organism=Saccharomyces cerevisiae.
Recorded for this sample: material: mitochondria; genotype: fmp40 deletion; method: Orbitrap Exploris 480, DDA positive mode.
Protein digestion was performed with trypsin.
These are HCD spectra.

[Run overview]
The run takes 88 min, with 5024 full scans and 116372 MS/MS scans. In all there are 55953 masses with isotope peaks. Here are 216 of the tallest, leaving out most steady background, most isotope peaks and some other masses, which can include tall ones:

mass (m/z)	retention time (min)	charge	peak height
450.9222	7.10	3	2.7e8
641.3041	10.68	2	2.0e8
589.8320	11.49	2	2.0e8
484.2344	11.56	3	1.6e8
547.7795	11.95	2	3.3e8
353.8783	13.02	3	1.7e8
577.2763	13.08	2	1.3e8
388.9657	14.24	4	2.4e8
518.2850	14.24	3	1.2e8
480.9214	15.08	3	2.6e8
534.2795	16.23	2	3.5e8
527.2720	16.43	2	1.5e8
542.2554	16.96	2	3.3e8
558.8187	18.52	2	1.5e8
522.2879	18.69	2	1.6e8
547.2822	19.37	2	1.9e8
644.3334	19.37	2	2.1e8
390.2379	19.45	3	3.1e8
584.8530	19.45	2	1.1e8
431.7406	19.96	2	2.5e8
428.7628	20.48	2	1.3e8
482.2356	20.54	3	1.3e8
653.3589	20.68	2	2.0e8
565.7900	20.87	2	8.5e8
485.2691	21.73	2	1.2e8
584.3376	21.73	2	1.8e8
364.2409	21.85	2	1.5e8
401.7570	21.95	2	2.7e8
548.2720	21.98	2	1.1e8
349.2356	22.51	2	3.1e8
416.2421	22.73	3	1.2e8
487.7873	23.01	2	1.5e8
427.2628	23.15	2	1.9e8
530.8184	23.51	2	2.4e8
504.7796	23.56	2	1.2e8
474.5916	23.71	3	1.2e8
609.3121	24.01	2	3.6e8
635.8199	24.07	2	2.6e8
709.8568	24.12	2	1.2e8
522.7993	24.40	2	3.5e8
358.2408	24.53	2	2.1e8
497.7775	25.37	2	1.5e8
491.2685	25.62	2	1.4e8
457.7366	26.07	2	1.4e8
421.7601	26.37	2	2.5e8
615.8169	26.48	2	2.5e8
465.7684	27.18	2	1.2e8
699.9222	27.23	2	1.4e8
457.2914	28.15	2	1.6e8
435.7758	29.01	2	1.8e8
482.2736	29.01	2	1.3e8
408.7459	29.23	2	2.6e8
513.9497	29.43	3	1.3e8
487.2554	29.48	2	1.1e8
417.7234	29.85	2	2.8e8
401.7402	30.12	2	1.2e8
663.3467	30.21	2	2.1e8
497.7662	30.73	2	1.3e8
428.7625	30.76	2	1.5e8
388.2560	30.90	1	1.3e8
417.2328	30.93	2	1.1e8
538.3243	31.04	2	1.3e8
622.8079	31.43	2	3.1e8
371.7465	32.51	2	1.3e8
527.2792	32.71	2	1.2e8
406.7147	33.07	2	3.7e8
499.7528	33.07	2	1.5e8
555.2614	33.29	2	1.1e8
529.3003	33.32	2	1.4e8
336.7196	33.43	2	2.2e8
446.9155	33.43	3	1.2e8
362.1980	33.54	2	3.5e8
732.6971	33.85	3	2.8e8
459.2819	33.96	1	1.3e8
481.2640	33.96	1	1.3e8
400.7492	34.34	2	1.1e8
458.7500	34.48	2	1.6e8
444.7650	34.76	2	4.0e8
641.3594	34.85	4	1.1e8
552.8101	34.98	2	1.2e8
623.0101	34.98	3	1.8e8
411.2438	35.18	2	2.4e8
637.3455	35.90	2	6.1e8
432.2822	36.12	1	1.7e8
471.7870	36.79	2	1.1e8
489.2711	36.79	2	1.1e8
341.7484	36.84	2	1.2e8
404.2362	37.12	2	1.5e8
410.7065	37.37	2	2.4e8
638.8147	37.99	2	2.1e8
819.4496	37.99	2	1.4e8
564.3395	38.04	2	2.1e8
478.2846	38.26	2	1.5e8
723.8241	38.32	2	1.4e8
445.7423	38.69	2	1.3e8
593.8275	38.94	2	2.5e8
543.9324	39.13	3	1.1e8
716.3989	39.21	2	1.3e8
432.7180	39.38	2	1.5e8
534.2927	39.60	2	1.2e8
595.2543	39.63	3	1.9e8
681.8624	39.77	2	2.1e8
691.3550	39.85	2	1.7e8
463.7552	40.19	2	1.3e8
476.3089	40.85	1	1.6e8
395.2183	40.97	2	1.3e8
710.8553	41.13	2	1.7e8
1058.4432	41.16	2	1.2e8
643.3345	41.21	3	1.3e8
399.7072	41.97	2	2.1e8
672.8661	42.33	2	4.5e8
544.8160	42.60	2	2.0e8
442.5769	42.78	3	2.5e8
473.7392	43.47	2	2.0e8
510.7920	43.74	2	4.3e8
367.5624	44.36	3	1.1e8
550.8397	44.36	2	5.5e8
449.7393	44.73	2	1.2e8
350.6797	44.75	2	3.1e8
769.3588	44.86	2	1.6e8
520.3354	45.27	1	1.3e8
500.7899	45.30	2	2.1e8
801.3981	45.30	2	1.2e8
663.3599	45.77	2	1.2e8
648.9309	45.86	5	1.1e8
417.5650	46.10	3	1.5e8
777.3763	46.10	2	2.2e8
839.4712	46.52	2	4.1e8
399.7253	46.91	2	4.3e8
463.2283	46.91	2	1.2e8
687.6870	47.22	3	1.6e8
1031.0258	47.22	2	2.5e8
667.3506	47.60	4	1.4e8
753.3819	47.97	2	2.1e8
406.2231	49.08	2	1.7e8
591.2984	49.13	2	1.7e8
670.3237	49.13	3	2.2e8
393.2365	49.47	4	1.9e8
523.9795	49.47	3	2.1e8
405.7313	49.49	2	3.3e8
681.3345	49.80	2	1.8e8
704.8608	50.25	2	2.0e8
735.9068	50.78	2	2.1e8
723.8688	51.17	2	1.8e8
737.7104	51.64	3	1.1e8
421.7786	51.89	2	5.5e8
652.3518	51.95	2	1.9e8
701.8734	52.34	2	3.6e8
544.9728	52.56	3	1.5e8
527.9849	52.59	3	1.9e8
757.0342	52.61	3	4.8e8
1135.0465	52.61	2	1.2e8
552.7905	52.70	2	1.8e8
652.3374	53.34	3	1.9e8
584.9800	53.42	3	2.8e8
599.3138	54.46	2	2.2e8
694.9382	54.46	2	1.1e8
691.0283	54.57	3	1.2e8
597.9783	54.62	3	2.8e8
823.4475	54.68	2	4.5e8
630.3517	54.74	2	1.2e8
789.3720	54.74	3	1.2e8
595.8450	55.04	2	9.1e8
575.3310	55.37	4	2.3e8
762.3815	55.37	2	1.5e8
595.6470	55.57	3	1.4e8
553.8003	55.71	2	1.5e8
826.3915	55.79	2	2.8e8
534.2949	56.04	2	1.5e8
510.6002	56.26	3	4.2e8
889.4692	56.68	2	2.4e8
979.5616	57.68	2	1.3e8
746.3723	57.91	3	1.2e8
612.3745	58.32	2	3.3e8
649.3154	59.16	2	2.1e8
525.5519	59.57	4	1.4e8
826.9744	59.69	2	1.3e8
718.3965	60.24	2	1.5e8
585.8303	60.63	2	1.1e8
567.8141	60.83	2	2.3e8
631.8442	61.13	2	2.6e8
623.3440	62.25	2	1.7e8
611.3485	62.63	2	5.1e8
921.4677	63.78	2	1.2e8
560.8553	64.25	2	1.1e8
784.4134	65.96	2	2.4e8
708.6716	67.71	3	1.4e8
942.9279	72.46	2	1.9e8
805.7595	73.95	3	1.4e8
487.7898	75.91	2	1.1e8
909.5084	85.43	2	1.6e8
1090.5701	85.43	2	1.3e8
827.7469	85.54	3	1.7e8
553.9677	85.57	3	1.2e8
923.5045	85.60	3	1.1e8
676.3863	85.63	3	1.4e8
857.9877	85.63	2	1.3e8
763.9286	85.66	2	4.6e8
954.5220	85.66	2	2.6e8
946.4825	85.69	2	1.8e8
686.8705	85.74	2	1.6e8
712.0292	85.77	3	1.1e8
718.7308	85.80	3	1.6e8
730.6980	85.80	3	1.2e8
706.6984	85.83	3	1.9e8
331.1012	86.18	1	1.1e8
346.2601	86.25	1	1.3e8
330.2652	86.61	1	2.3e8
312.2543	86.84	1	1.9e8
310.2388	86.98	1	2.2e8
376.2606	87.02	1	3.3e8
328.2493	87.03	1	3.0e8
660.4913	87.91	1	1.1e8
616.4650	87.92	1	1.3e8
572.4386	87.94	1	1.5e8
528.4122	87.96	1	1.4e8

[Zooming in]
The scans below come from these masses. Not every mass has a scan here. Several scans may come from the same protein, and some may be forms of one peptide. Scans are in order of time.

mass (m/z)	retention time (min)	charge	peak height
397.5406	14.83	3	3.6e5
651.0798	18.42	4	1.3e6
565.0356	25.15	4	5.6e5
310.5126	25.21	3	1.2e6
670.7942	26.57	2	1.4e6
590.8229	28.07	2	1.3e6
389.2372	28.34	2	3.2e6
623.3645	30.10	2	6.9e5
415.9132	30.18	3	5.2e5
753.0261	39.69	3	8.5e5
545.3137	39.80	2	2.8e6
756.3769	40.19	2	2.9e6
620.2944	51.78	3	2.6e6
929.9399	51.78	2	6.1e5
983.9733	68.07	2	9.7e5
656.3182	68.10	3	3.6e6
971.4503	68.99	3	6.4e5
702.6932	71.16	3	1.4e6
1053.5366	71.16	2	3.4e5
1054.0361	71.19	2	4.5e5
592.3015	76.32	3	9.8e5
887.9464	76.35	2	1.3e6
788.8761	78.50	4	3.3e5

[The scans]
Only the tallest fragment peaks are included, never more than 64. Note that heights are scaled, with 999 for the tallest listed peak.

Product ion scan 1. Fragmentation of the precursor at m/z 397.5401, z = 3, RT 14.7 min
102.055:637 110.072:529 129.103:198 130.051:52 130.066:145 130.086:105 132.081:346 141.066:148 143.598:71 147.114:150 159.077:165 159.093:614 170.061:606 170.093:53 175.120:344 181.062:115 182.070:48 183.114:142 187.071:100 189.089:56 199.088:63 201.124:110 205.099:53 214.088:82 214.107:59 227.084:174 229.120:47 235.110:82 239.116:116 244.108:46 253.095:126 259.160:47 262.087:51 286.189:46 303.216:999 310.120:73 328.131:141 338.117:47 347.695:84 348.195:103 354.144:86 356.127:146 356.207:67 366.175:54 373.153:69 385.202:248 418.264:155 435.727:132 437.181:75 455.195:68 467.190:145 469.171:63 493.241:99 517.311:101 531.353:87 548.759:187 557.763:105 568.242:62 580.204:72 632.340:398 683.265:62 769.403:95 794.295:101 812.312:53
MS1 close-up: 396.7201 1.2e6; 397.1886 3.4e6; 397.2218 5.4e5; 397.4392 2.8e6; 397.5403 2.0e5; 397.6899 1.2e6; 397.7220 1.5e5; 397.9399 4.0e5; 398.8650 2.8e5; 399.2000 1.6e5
Peaks accounted for:
y1+ +K: 147.114
y2+ +R: 303.216
y1-H2O+: 129.103
y1-NH3+: 130.086
y2-NH3+: 286.189
y2-NH3++: 143.598
Imm-E: 102.055
Leading candidate: NDILDTESRK, tentative, 60%

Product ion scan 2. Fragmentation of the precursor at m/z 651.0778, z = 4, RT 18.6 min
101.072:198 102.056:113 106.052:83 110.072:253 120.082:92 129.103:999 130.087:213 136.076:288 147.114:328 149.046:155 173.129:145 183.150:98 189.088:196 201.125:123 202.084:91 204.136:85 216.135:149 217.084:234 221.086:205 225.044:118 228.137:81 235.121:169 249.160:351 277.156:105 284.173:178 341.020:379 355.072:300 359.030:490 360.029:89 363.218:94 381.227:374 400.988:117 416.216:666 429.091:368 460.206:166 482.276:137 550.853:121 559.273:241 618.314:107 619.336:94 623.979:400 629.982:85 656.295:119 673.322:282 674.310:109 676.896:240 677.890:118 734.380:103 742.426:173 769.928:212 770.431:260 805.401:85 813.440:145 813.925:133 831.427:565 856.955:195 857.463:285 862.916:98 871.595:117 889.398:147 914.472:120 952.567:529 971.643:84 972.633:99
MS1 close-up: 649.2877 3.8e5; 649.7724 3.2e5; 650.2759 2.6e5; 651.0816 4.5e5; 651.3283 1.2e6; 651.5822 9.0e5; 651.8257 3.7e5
Peaks accounted for:
y1+ +K: 147.114
y2+ +H: 284.173
y3+ +P: 381.227
y4+ +T: 482.276
y6+ +FI: 742.426
y8+ +PI: 952.567
y12++: 676.896
y14++ +GE: 769.928
y15++ +S: 813.440
y16++ +S: 856.955
y17++ +D: 914.472
b2+ +SE: 217.084
b4+ +KD: 460.206
b5+ +V: 559.273
b6+ +N: 673.322
b8+ +TD: 889.398
y1-H2O+: 129.103
y1-NH3+: 130.087
y3-H2O+: 363.218
b6-NH3+: 656.295
a2+: 189.088
Imm-Q: 101.072
Imm-E: 102.056
Imm-H: 110.072
Imm-F: 120.082
y14++ isotope: 770.431
y16++ isotope: 857.463
Leading candidate: SEKDVNTDSSGEGQSKPIFITPHK, firm, 99%

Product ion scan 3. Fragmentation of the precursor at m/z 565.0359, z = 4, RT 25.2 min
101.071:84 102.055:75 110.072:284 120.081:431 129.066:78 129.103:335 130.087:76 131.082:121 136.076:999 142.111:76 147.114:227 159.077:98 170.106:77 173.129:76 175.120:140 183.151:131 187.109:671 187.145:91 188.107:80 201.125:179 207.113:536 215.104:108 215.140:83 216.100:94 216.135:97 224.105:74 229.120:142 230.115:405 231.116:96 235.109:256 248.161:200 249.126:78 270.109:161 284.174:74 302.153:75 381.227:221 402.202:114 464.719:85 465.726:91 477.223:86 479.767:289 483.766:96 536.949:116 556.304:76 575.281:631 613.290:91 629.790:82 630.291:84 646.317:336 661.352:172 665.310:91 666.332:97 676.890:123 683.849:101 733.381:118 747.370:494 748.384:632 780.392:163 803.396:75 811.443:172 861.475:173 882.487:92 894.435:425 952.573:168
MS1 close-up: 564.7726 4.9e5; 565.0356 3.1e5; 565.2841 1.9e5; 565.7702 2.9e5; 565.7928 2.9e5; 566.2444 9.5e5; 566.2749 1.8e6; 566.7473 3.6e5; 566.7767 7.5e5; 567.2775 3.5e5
Compared with scan 2, this peptide measures about 344.17 Da lighter. Recurring here: scan 2's y1+, y2+, y3+, y8+ and y12++. Shifted by that mass: that scan's b5+ to 215.104 (b2+ here).
Peaks accounted for:
y1+ +K: 147.114
y2+ +H: 284.174
y3+ +P: 381.227
y8+: 952.573
y12++: 676.890
b2+ +DV: 215.104
y1-H2O+: 129.103
y1-NH3+: 130.087
a2+: 187.109
Imm-Q: 101.071
Imm-E: 102.055
Imm-H: 110.072
Imm-F: 120.081
Leading candidate: DVNTDSSGEGQSKPIFITPHK, good, 90%
Probably co-isolated: DGPLSTNVEAK (2+), giving b3+ 270.109, y6+ 661.352, y7+ 748.384, y8+ 861.475

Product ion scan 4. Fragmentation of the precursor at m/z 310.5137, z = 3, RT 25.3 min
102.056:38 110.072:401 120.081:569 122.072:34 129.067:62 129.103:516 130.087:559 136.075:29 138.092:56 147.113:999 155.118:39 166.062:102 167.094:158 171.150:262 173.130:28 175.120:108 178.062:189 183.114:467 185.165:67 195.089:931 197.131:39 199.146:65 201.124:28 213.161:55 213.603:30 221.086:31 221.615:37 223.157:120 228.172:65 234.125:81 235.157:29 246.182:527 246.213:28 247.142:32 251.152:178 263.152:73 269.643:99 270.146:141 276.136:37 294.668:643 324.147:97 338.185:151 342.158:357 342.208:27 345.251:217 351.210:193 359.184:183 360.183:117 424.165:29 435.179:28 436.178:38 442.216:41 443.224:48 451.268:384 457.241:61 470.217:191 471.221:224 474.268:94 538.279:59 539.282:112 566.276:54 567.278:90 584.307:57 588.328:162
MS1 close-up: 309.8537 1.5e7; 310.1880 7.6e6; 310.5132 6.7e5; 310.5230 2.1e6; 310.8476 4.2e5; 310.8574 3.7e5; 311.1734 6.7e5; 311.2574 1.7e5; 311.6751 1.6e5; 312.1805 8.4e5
Peaks accounted for:
y1+ +R: 175.120
y2+ +Y: 338.185
y3+ +L: 451.268
y4+ +H: 588.328
y4++: 294.668
y5++ +L: 351.210
b3+ +EVL: 342.208
a1+: 102.056
a2+: 201.124
Imm-H: 110.072
Imm-Y: 136.075
Leading candidate: EVLHLYR, good, 95%

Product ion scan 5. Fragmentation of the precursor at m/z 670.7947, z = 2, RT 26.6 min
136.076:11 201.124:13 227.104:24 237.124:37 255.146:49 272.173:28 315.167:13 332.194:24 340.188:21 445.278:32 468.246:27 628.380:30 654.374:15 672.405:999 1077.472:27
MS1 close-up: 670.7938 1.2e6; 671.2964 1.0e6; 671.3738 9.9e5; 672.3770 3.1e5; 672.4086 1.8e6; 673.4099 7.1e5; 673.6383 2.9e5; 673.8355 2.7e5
Peaks accounted for:
a2+: 237.124
Imm-Y: 136.076
Leading candidate: TYSDSNSYTFR, tentative, 60%

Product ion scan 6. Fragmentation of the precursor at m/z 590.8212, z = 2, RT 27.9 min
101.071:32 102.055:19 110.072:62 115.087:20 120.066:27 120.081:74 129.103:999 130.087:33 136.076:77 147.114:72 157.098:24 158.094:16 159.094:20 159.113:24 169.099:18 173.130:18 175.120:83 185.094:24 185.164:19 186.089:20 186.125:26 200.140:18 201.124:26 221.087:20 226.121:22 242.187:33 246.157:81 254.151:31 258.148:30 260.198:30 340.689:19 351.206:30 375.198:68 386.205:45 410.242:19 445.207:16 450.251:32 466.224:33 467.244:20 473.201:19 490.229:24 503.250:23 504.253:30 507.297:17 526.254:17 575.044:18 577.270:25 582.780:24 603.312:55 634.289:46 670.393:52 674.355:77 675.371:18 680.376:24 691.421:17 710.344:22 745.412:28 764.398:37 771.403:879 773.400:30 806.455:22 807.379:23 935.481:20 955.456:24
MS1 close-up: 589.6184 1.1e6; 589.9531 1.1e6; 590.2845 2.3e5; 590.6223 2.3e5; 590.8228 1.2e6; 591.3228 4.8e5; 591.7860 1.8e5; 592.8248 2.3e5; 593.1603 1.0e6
Peaks accounted for:
y1+ +R: 175.120
y2+ +A: 246.157
y3+ +E: 375.198
y4+ +D: 490.229
y5+ +L: 603.312
y6+ +A: 674.355
y7+ +P: 771.403
y7++: 386.205
y8++ +K: 450.251
b4+: 410.242
b5+ +P: 507.297
b5++: 254.151
b7+ +AL: 691.421
b8+ +D: 806.455
b9+ +E: 935.481
y1-NH3+: 158.094
y4-NH3+: 473.201
internal PALDE: 526.254
Imm-Q: 101.071
Imm-E: 102.055
Leading candidate: [-17.0265]-QGIKPALDEAR, firm, 99%

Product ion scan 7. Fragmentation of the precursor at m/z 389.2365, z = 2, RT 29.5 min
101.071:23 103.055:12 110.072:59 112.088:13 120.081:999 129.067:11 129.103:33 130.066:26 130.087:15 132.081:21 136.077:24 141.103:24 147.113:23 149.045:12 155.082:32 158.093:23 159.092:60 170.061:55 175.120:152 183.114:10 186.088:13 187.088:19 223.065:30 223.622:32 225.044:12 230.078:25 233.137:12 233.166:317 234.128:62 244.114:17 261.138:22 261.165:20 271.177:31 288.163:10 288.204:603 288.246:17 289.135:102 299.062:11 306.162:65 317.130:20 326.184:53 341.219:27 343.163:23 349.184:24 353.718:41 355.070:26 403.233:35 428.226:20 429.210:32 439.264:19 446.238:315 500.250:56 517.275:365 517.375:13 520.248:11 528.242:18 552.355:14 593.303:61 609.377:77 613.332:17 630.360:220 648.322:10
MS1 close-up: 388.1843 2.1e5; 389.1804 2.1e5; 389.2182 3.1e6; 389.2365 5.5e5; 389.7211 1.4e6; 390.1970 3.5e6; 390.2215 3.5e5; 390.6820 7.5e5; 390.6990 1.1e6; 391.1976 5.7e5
Peaks accounted for: -
Leading candidate: none found

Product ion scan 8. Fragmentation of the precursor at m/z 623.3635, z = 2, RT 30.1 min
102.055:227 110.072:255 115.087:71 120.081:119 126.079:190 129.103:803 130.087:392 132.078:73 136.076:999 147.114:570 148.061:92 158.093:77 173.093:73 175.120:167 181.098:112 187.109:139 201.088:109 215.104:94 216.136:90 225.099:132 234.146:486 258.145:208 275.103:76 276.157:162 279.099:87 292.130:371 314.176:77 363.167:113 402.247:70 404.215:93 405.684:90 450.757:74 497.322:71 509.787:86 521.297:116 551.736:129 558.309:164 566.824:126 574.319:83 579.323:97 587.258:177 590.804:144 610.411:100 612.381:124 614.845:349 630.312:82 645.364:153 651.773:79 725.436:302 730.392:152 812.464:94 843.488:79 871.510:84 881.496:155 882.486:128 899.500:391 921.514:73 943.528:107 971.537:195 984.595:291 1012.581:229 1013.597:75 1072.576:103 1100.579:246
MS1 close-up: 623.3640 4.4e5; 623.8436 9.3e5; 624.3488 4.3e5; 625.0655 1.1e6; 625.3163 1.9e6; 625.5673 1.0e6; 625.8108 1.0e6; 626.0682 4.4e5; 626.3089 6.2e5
Peaks accounted for:
y1+ +K: 147.114
y2+ +S: 234.146
y5+ +SSI: 521.297
b4+: 497.322
b5+ +I: 610.411
b6+ +D: 725.436
b7+ +S: 812.464
b8+ +S: 899.500
b9+ +I: 1012.581
y1-H2O+: 129.103
y1-NH3+: 130.087
y2-H2O+: 216.136
b8-H2O+: 881.496
a8+: 871.510
a9+: 984.595
Leading candidate: RLNIIDSSISK, firm, 99%

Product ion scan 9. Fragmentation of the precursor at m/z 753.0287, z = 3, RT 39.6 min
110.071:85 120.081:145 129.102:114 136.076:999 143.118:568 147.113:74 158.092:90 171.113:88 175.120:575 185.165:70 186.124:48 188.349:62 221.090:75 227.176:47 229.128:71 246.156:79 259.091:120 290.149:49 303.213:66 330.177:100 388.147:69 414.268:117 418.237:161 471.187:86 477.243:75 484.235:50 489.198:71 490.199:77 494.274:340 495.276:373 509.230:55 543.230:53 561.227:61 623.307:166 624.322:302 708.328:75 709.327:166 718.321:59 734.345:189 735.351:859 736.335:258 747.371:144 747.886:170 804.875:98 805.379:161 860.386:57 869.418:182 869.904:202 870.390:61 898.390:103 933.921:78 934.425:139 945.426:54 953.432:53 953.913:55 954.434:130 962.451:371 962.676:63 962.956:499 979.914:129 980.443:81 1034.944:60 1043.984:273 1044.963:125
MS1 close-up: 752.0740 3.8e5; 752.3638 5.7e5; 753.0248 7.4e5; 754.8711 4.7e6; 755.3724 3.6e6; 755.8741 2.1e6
Peaks accounted for:
y1+ +K: 147.113
y2+ +R: 303.213
y3+ +D: 418.237
y7++: 484.235
y11++: 747.371
y13++ +ED: 869.418
y14++ +E: 933.921
y15++ +G: 962.451
y16++ +Y: 1043.984
b2+ +GI: 171.113
y1-H2O+: 129.102
y15-H2O++: 953.432
y15-NH3++: 953.913
b12-H2O++: 718.321
a2+: 143.118
Imm-H: 110.071
Imm-Y: 136.076
y14++ isotope: 934.425
y15++ isotope: 962.956
Leading candidate: GIYGEEDYILHYDRDDRK, firm, 99%

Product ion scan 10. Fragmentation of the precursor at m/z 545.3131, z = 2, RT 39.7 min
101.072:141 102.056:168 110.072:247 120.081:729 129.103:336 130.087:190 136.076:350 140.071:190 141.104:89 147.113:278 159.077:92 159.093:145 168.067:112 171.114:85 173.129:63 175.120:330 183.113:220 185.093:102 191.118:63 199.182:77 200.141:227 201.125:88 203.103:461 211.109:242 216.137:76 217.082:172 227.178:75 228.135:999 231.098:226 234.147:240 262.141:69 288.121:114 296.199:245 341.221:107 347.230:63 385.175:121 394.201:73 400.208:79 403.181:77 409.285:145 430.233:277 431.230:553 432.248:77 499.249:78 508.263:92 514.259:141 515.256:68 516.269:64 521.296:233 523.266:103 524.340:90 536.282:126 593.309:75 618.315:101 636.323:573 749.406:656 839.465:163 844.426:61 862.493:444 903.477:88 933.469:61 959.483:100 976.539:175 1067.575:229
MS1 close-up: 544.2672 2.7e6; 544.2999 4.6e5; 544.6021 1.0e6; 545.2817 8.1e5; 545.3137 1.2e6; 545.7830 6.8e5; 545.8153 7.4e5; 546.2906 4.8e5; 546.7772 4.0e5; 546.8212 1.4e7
Against scan 8, this peptide measures about 156.10 Da lighter. Shared peaks include that scan's y1+, y2+ and y5+. Moved by the same mass: that scan's b4+ to 341.221 (b3+ here).
Peaks accounted for:
y1+ +K: 147.113
y2+ +S: 234.147
y3+ +I: 347.230
y5+ +SS: 521.296
y6+ +D: 636.323
y7+ +I: 749.406
y8+ +I: 862.493
y9+ +N: 976.539
b2+ +LN: 228.135
b3+ +I: 341.221
y1-H2O+: 129.103
y1-NH3+: 130.087
y2-H2O+: 216.137
y6-H2O+: 618.315
b2-NH3+: 211.109
b8-NH3+: 839.465
a2+: 200.141
internal IDSS: 403.181
Leading candidate: LNIIDSSISK, firm, 99%

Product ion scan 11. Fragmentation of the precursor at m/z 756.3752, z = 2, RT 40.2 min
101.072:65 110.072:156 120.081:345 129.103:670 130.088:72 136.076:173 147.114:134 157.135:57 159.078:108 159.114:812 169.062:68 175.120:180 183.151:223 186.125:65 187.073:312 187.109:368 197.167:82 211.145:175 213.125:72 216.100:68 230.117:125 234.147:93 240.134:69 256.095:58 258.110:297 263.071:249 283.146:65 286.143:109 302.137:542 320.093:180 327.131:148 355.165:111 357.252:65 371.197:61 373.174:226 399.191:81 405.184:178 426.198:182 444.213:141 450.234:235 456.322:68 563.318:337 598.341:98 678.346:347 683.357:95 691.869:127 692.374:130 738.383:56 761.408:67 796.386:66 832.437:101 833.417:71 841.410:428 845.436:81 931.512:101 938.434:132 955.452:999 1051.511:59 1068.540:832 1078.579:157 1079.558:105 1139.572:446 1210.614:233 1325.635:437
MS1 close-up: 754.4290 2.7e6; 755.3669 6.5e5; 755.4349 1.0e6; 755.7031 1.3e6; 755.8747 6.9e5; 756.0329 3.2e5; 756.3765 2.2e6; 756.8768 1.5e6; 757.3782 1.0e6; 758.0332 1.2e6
Peaks accounted for:
y1+ +K: 147.114
y2+ +S: 234.147
y5+ +HNI: 598.341
y6+ +Y: 761.408
y7+ +A: 832.437
y8+ +V: 931.512
y9+ +F: 1078.579
b2+ +M[+15.9949]D: 263.071
b3+ +G: 320.093
y1-H2O+: 129.103
y1-NH3+: 130.088
b3-CH4SO+: 256.095
Imm-H: 110.072
Imm-F: 120.081
Imm-Y: 136.076
Leading candidate: M[+15.9949]DGIFVAYHNISK selected as M+1, good, 90%

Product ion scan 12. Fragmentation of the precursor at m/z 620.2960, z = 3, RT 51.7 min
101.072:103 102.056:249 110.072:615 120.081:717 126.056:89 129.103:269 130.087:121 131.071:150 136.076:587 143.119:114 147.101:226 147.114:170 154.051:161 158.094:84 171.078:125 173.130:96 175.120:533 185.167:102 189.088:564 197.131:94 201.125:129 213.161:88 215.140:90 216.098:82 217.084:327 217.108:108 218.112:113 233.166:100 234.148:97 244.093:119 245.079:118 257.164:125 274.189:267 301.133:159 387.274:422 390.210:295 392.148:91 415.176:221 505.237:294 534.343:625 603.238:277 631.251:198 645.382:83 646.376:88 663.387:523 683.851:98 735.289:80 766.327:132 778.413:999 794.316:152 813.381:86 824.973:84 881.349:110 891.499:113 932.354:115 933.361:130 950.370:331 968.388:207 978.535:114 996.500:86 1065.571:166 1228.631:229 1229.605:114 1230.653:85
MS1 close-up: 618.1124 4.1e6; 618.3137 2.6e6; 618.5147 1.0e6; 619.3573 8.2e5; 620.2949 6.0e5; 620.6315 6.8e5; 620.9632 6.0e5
Peaks accounted for:
y1+ +R: 175.120
y2+ +V: 274.189
y3+ +I: 387.274
y4+ +F: 534.343
y5+ +E: 663.387
y6+ +D: 778.413
y7+ +I: 891.499
y8+ +S: 978.535
y9+ +S: 1065.571
y10+ +Y: 1228.631
b2+ +SE: 217.084
b5+ +NYH: 631.251
b6+ +Y: 794.316
b7+ +S: 881.349
b8+ +S: 968.388
y1-NH3+: 158.094
y2-NH3+: 257.164
y5-H2O+: 645.382
b8-H2O+: 950.370
a2+: 189.088
internal SI-CO: 173.130
internal IV-CO: 185.167
internal SI: 201.125
internal IV: 213.161
internal EN-CO: 216.098
internal EN: 244.093
internal DE: 245.079
internal YH: 301.133
internal DEF: 392.148
internal NYH: 415.176
Imm-E: 102.056
Imm-H: 110.072
Imm-F: 120.081
Imm-Y: 136.076
Leading candidate: SENYHYSSIDEFIVR, firm, 99%

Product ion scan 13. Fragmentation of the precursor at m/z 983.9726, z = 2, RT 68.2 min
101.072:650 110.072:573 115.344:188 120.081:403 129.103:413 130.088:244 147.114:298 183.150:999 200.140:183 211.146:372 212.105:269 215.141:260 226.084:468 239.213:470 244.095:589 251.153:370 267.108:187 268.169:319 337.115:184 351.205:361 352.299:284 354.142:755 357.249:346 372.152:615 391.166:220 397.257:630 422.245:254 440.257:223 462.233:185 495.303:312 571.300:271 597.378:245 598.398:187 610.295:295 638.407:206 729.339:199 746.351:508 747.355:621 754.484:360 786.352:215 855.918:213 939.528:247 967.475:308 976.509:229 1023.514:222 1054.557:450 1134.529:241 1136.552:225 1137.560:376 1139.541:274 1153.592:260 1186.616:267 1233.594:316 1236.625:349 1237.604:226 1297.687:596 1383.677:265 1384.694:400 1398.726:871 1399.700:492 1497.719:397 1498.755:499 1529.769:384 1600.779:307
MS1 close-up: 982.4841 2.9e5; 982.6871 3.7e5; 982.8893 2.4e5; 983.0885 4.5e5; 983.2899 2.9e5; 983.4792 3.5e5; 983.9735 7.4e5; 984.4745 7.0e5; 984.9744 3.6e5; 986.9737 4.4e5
Peaks accounted for:
y1+ +K: 147.114
y3+ +FG: 351.205
y6+ +HEE: 746.351
y9+ +NYI: 1136.552
b2+ +EN: 244.095
b3+ +Q: 372.152
y1-H2O+: 129.103
y1-NH3+: 130.088
y4-H2O+: 462.233
b2-H2O+: 226.084
b3-H2O+: 354.142
Imm-Q: 101.072
Imm-H: 110.072
Imm-F: 120.081
Leading candidate: ENQVNFVNYIHEEFGK, good, 90%

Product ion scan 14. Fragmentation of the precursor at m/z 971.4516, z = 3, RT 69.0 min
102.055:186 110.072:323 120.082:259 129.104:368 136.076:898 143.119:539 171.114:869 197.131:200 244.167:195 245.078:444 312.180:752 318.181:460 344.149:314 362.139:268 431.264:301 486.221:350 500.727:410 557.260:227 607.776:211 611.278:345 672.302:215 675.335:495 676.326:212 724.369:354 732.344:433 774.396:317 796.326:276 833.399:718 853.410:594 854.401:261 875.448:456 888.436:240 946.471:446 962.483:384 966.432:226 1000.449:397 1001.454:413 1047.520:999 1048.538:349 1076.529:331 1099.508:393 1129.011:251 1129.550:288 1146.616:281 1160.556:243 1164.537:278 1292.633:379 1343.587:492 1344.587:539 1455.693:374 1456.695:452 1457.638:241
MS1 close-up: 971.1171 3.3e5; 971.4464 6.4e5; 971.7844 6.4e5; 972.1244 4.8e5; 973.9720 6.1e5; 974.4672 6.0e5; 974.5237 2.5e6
Peaks accounted for:
y3+ +GNK: 318.181
y4+ +I: 431.264
y6+ +ED: 675.335
y7+ +V: 774.396
y8+ +T: 875.448
y9+ +S: 962.483
y10+ +N: 1076.529
b6+: 611.278
b7+ +L: 724.369
b8+ +E: 853.410
b9+ +M[+15.9949]: 1000.449
b9++: 500.727
b10+ +V: 1099.508
b11++ +D: 607.776
b12+ +E: 1343.587
b12++: 672.302
y1-H2O+: 129.104
y11-NH3+: 1160.556
b17-H2O++: 966.432
internal VDE: 344.149
internal M[+15.9949]VD: 362.139
Imm-E: 102.055
Imm-H: 110.072
Imm-Y: 136.076
b9+ isotope: 1001.454
b12+ isotope: 1344.587
Leading candidate: SDLHSALEM[+15.9949]VDEIYDTNSTVEDIGNK selected as M+1, firm, 99%

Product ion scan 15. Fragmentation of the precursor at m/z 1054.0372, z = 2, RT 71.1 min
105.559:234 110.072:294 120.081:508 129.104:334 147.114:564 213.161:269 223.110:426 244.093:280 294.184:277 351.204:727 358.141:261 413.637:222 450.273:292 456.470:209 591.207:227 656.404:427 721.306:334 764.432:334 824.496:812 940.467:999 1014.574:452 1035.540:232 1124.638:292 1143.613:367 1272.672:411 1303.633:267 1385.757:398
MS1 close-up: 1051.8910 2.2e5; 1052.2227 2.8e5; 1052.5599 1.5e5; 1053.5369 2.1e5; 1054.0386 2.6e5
Peaks accounted for:
y1+ +K: 147.114
y2+ +F: 294.184
y3+ +G: 351.204
y4+ +V: 450.273
y7+ +NSL: 764.432
y9+ +HL: 1014.574
y10+ +E: 1143.613
y11+ +E: 1272.672
y12+ +L: 1385.757
b6+: 721.306
y1-H2O+: 129.104
b5-NH3+: 591.207
a2+: 223.110
internal LV: 213.161
internal NE: 244.093
Imm-H: 110.072
Imm-F: 120.081
Leading candidate: SYNENLLEEHLNSLVGFK selected as M+1, firm, 99%

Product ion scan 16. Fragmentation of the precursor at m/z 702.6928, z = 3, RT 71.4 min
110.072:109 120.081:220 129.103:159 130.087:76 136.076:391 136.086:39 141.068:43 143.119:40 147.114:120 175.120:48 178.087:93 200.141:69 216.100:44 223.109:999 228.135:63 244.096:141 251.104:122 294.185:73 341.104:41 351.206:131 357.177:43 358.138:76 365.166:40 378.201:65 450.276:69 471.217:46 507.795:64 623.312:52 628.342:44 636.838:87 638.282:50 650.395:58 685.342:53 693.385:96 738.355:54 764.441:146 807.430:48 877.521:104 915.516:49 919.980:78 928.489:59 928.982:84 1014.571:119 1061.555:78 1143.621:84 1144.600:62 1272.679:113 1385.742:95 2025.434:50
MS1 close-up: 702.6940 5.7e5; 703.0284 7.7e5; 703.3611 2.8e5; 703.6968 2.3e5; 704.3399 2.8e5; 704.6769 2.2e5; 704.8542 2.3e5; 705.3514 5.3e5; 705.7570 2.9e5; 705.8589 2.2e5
Peaks accounted for:
y1+ +K: 147.114
y2+ +F: 294.185
y3+ +G: 351.206
y4+ +V: 450.276
y6+ +SL: 650.395
y7+ +N: 764.441
y8+ +L: 877.521
y9+ +H: 1014.571
y9++: 507.795
y10+ +E: 1143.621
y11+ +E: 1272.679
y11++: 636.838
y12+ +L: 1385.742
y12++: 693.385
y16++: 928.489
b2+ +SY: 251.104
y1-H2O+: 129.103
y1-NH3+: 130.087
y16-NH3++: 919.980
a2+: 223.109
internal NL-CO: 200.141
internal NE-CO: 216.100
internal NL: 228.135
internal NE: 244.096
internal NEN: 358.138
Imm-H: 110.072
Imm-F: 120.081
Imm-Y: 136.076
y16++ isotope: 928.982
Leading candidate: SYNENLLEEHLNSLVGFK, firm, 99%

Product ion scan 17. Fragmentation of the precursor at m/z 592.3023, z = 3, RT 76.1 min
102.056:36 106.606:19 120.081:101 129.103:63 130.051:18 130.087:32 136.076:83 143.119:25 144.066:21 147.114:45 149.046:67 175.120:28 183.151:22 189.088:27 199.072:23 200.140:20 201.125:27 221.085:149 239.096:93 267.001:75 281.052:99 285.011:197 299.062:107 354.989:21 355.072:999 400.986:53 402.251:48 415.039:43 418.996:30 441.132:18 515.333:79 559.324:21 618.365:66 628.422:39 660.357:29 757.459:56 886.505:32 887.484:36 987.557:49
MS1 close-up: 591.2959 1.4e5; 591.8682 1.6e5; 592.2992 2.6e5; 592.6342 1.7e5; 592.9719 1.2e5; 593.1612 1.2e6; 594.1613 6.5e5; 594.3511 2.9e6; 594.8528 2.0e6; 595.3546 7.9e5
Peaks accounted for:
y1+ +R: 175.120
y3+ +NL: 402.251
y4+ +L: 515.333
y5+ +L: 628.422
y6+ +E: 757.459
y7+ +E: 886.505
y8+ +T: 987.557
b2-H2O+: 199.072
a2+: 189.088
Imm-E: 102.056
Leading candidate: DTSNEQLTEELLNLR, good, 90%

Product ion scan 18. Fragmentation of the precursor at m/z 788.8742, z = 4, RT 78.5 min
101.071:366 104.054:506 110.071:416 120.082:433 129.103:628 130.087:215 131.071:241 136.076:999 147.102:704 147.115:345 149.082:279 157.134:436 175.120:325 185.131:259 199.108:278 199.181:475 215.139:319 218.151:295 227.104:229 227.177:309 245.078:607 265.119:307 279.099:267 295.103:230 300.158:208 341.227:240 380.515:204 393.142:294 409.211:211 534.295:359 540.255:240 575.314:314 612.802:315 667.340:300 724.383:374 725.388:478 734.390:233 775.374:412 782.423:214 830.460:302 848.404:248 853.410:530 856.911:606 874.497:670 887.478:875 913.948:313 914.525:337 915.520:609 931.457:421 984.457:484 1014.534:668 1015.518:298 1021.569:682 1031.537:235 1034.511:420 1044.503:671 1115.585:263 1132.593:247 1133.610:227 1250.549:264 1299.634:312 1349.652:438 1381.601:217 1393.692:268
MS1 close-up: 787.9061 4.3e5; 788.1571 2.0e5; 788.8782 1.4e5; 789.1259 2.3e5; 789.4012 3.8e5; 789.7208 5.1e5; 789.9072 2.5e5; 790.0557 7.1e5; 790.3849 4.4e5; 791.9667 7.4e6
Peaks accounted for:
y1+ +K: 147.115
y5+: 575.314
y9+: 1031.537
y10+ +T: 1132.593
y12++ +NS: 667.340
y14++ +DT: 775.374
y15++ +Y: 856.911
b4++: 227.104
b5+ +S: 540.255
b8+ +ALE: 853.410
b9+ +M: 984.457
y1-H2O+: 129.103
y1-NH3+: 130.087
y9-NH3+: 1014.534
y10-NH3+: 1115.585
y15-NH3++: 848.404
Imm-M: 104.054
Imm-H: 110.071
Imm-Y: 136.076
Leading candidate: SDLHSALEMVDEIYDTNSTVEDIGNKEK, good, 90%

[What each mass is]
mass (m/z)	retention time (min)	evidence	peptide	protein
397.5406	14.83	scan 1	NDILDTESRK (uncertain)	PET127, if the peptide is right
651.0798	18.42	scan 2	SEKDVNTDSSGEGQSKPIFITPHK	PET127
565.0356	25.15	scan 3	DVNTDSSGEGQSKPIFITPHK	PET127
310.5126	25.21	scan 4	EVLHLYR	SDH6
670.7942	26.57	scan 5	TYSDSNSYTFR (uncertain)	PET127, if the peptide is right
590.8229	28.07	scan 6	[-17.0265]-QGIKPALDEAR	MDM35
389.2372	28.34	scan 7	unknown	-
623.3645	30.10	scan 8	RLNIIDSSISK	PET127
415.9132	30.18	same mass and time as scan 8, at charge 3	RLNIIDSSISK	PET127
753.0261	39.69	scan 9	GIYGEEDYILHYDRDDRK	PET127
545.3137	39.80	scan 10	LNIIDSSISK	PET127
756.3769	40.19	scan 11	M[+15.9949]DGIFVAYHNISK selected as M+1	PET127
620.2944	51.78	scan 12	SENYHYSSIDEFIVR	PET127
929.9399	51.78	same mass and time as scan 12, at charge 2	SENYHYSSIDEFIVR	PET127
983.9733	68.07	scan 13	ENQVNFVNYIHEEFGK	SDH6
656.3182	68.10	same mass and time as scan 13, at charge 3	ENQVNFVNYIHEEFGK	SDH6
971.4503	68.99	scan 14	SDLHSALEM[+15.9949]VDEIYDTNSTVEDIGNK selected as M+1	PET127
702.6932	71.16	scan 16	SYNENLLEEHLNSLVGFK	PET127
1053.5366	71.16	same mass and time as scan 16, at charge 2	SYNENLLEEHLNSLVGFK	PET127
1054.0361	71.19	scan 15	SYNENLLEEHLNSLVGFK selected as M+1	PET127
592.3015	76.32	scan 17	DTSNEQLTEELLNLR	PET127
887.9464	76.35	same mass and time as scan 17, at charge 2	DTSNEQLTEELLNLR	PET127
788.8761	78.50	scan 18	SDLHSALEMVDEIYDTNSTVEDIGNKEK	PET127

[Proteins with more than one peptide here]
- Scans 2, 3, 8, 9, 10, 11, 12, 14, 15, 16, 17 and 18: 11 peptides of Putative mitochondrial translation system component PET127 (PET127, P32606). These scans cover residues 54-81, 224-247, 285-295, 360-374, 452-464, 501-518 and 600-632 of its 800 residues. Scans 1 and 5 may belong here too.
- Scans 4 and 13: 2 peptides of Succinate dehydrogenase assembly factor 1, mitochondrial (SDH6, Q3E785). These scans cover residues 11-17 and 29-44 of its 79 residues.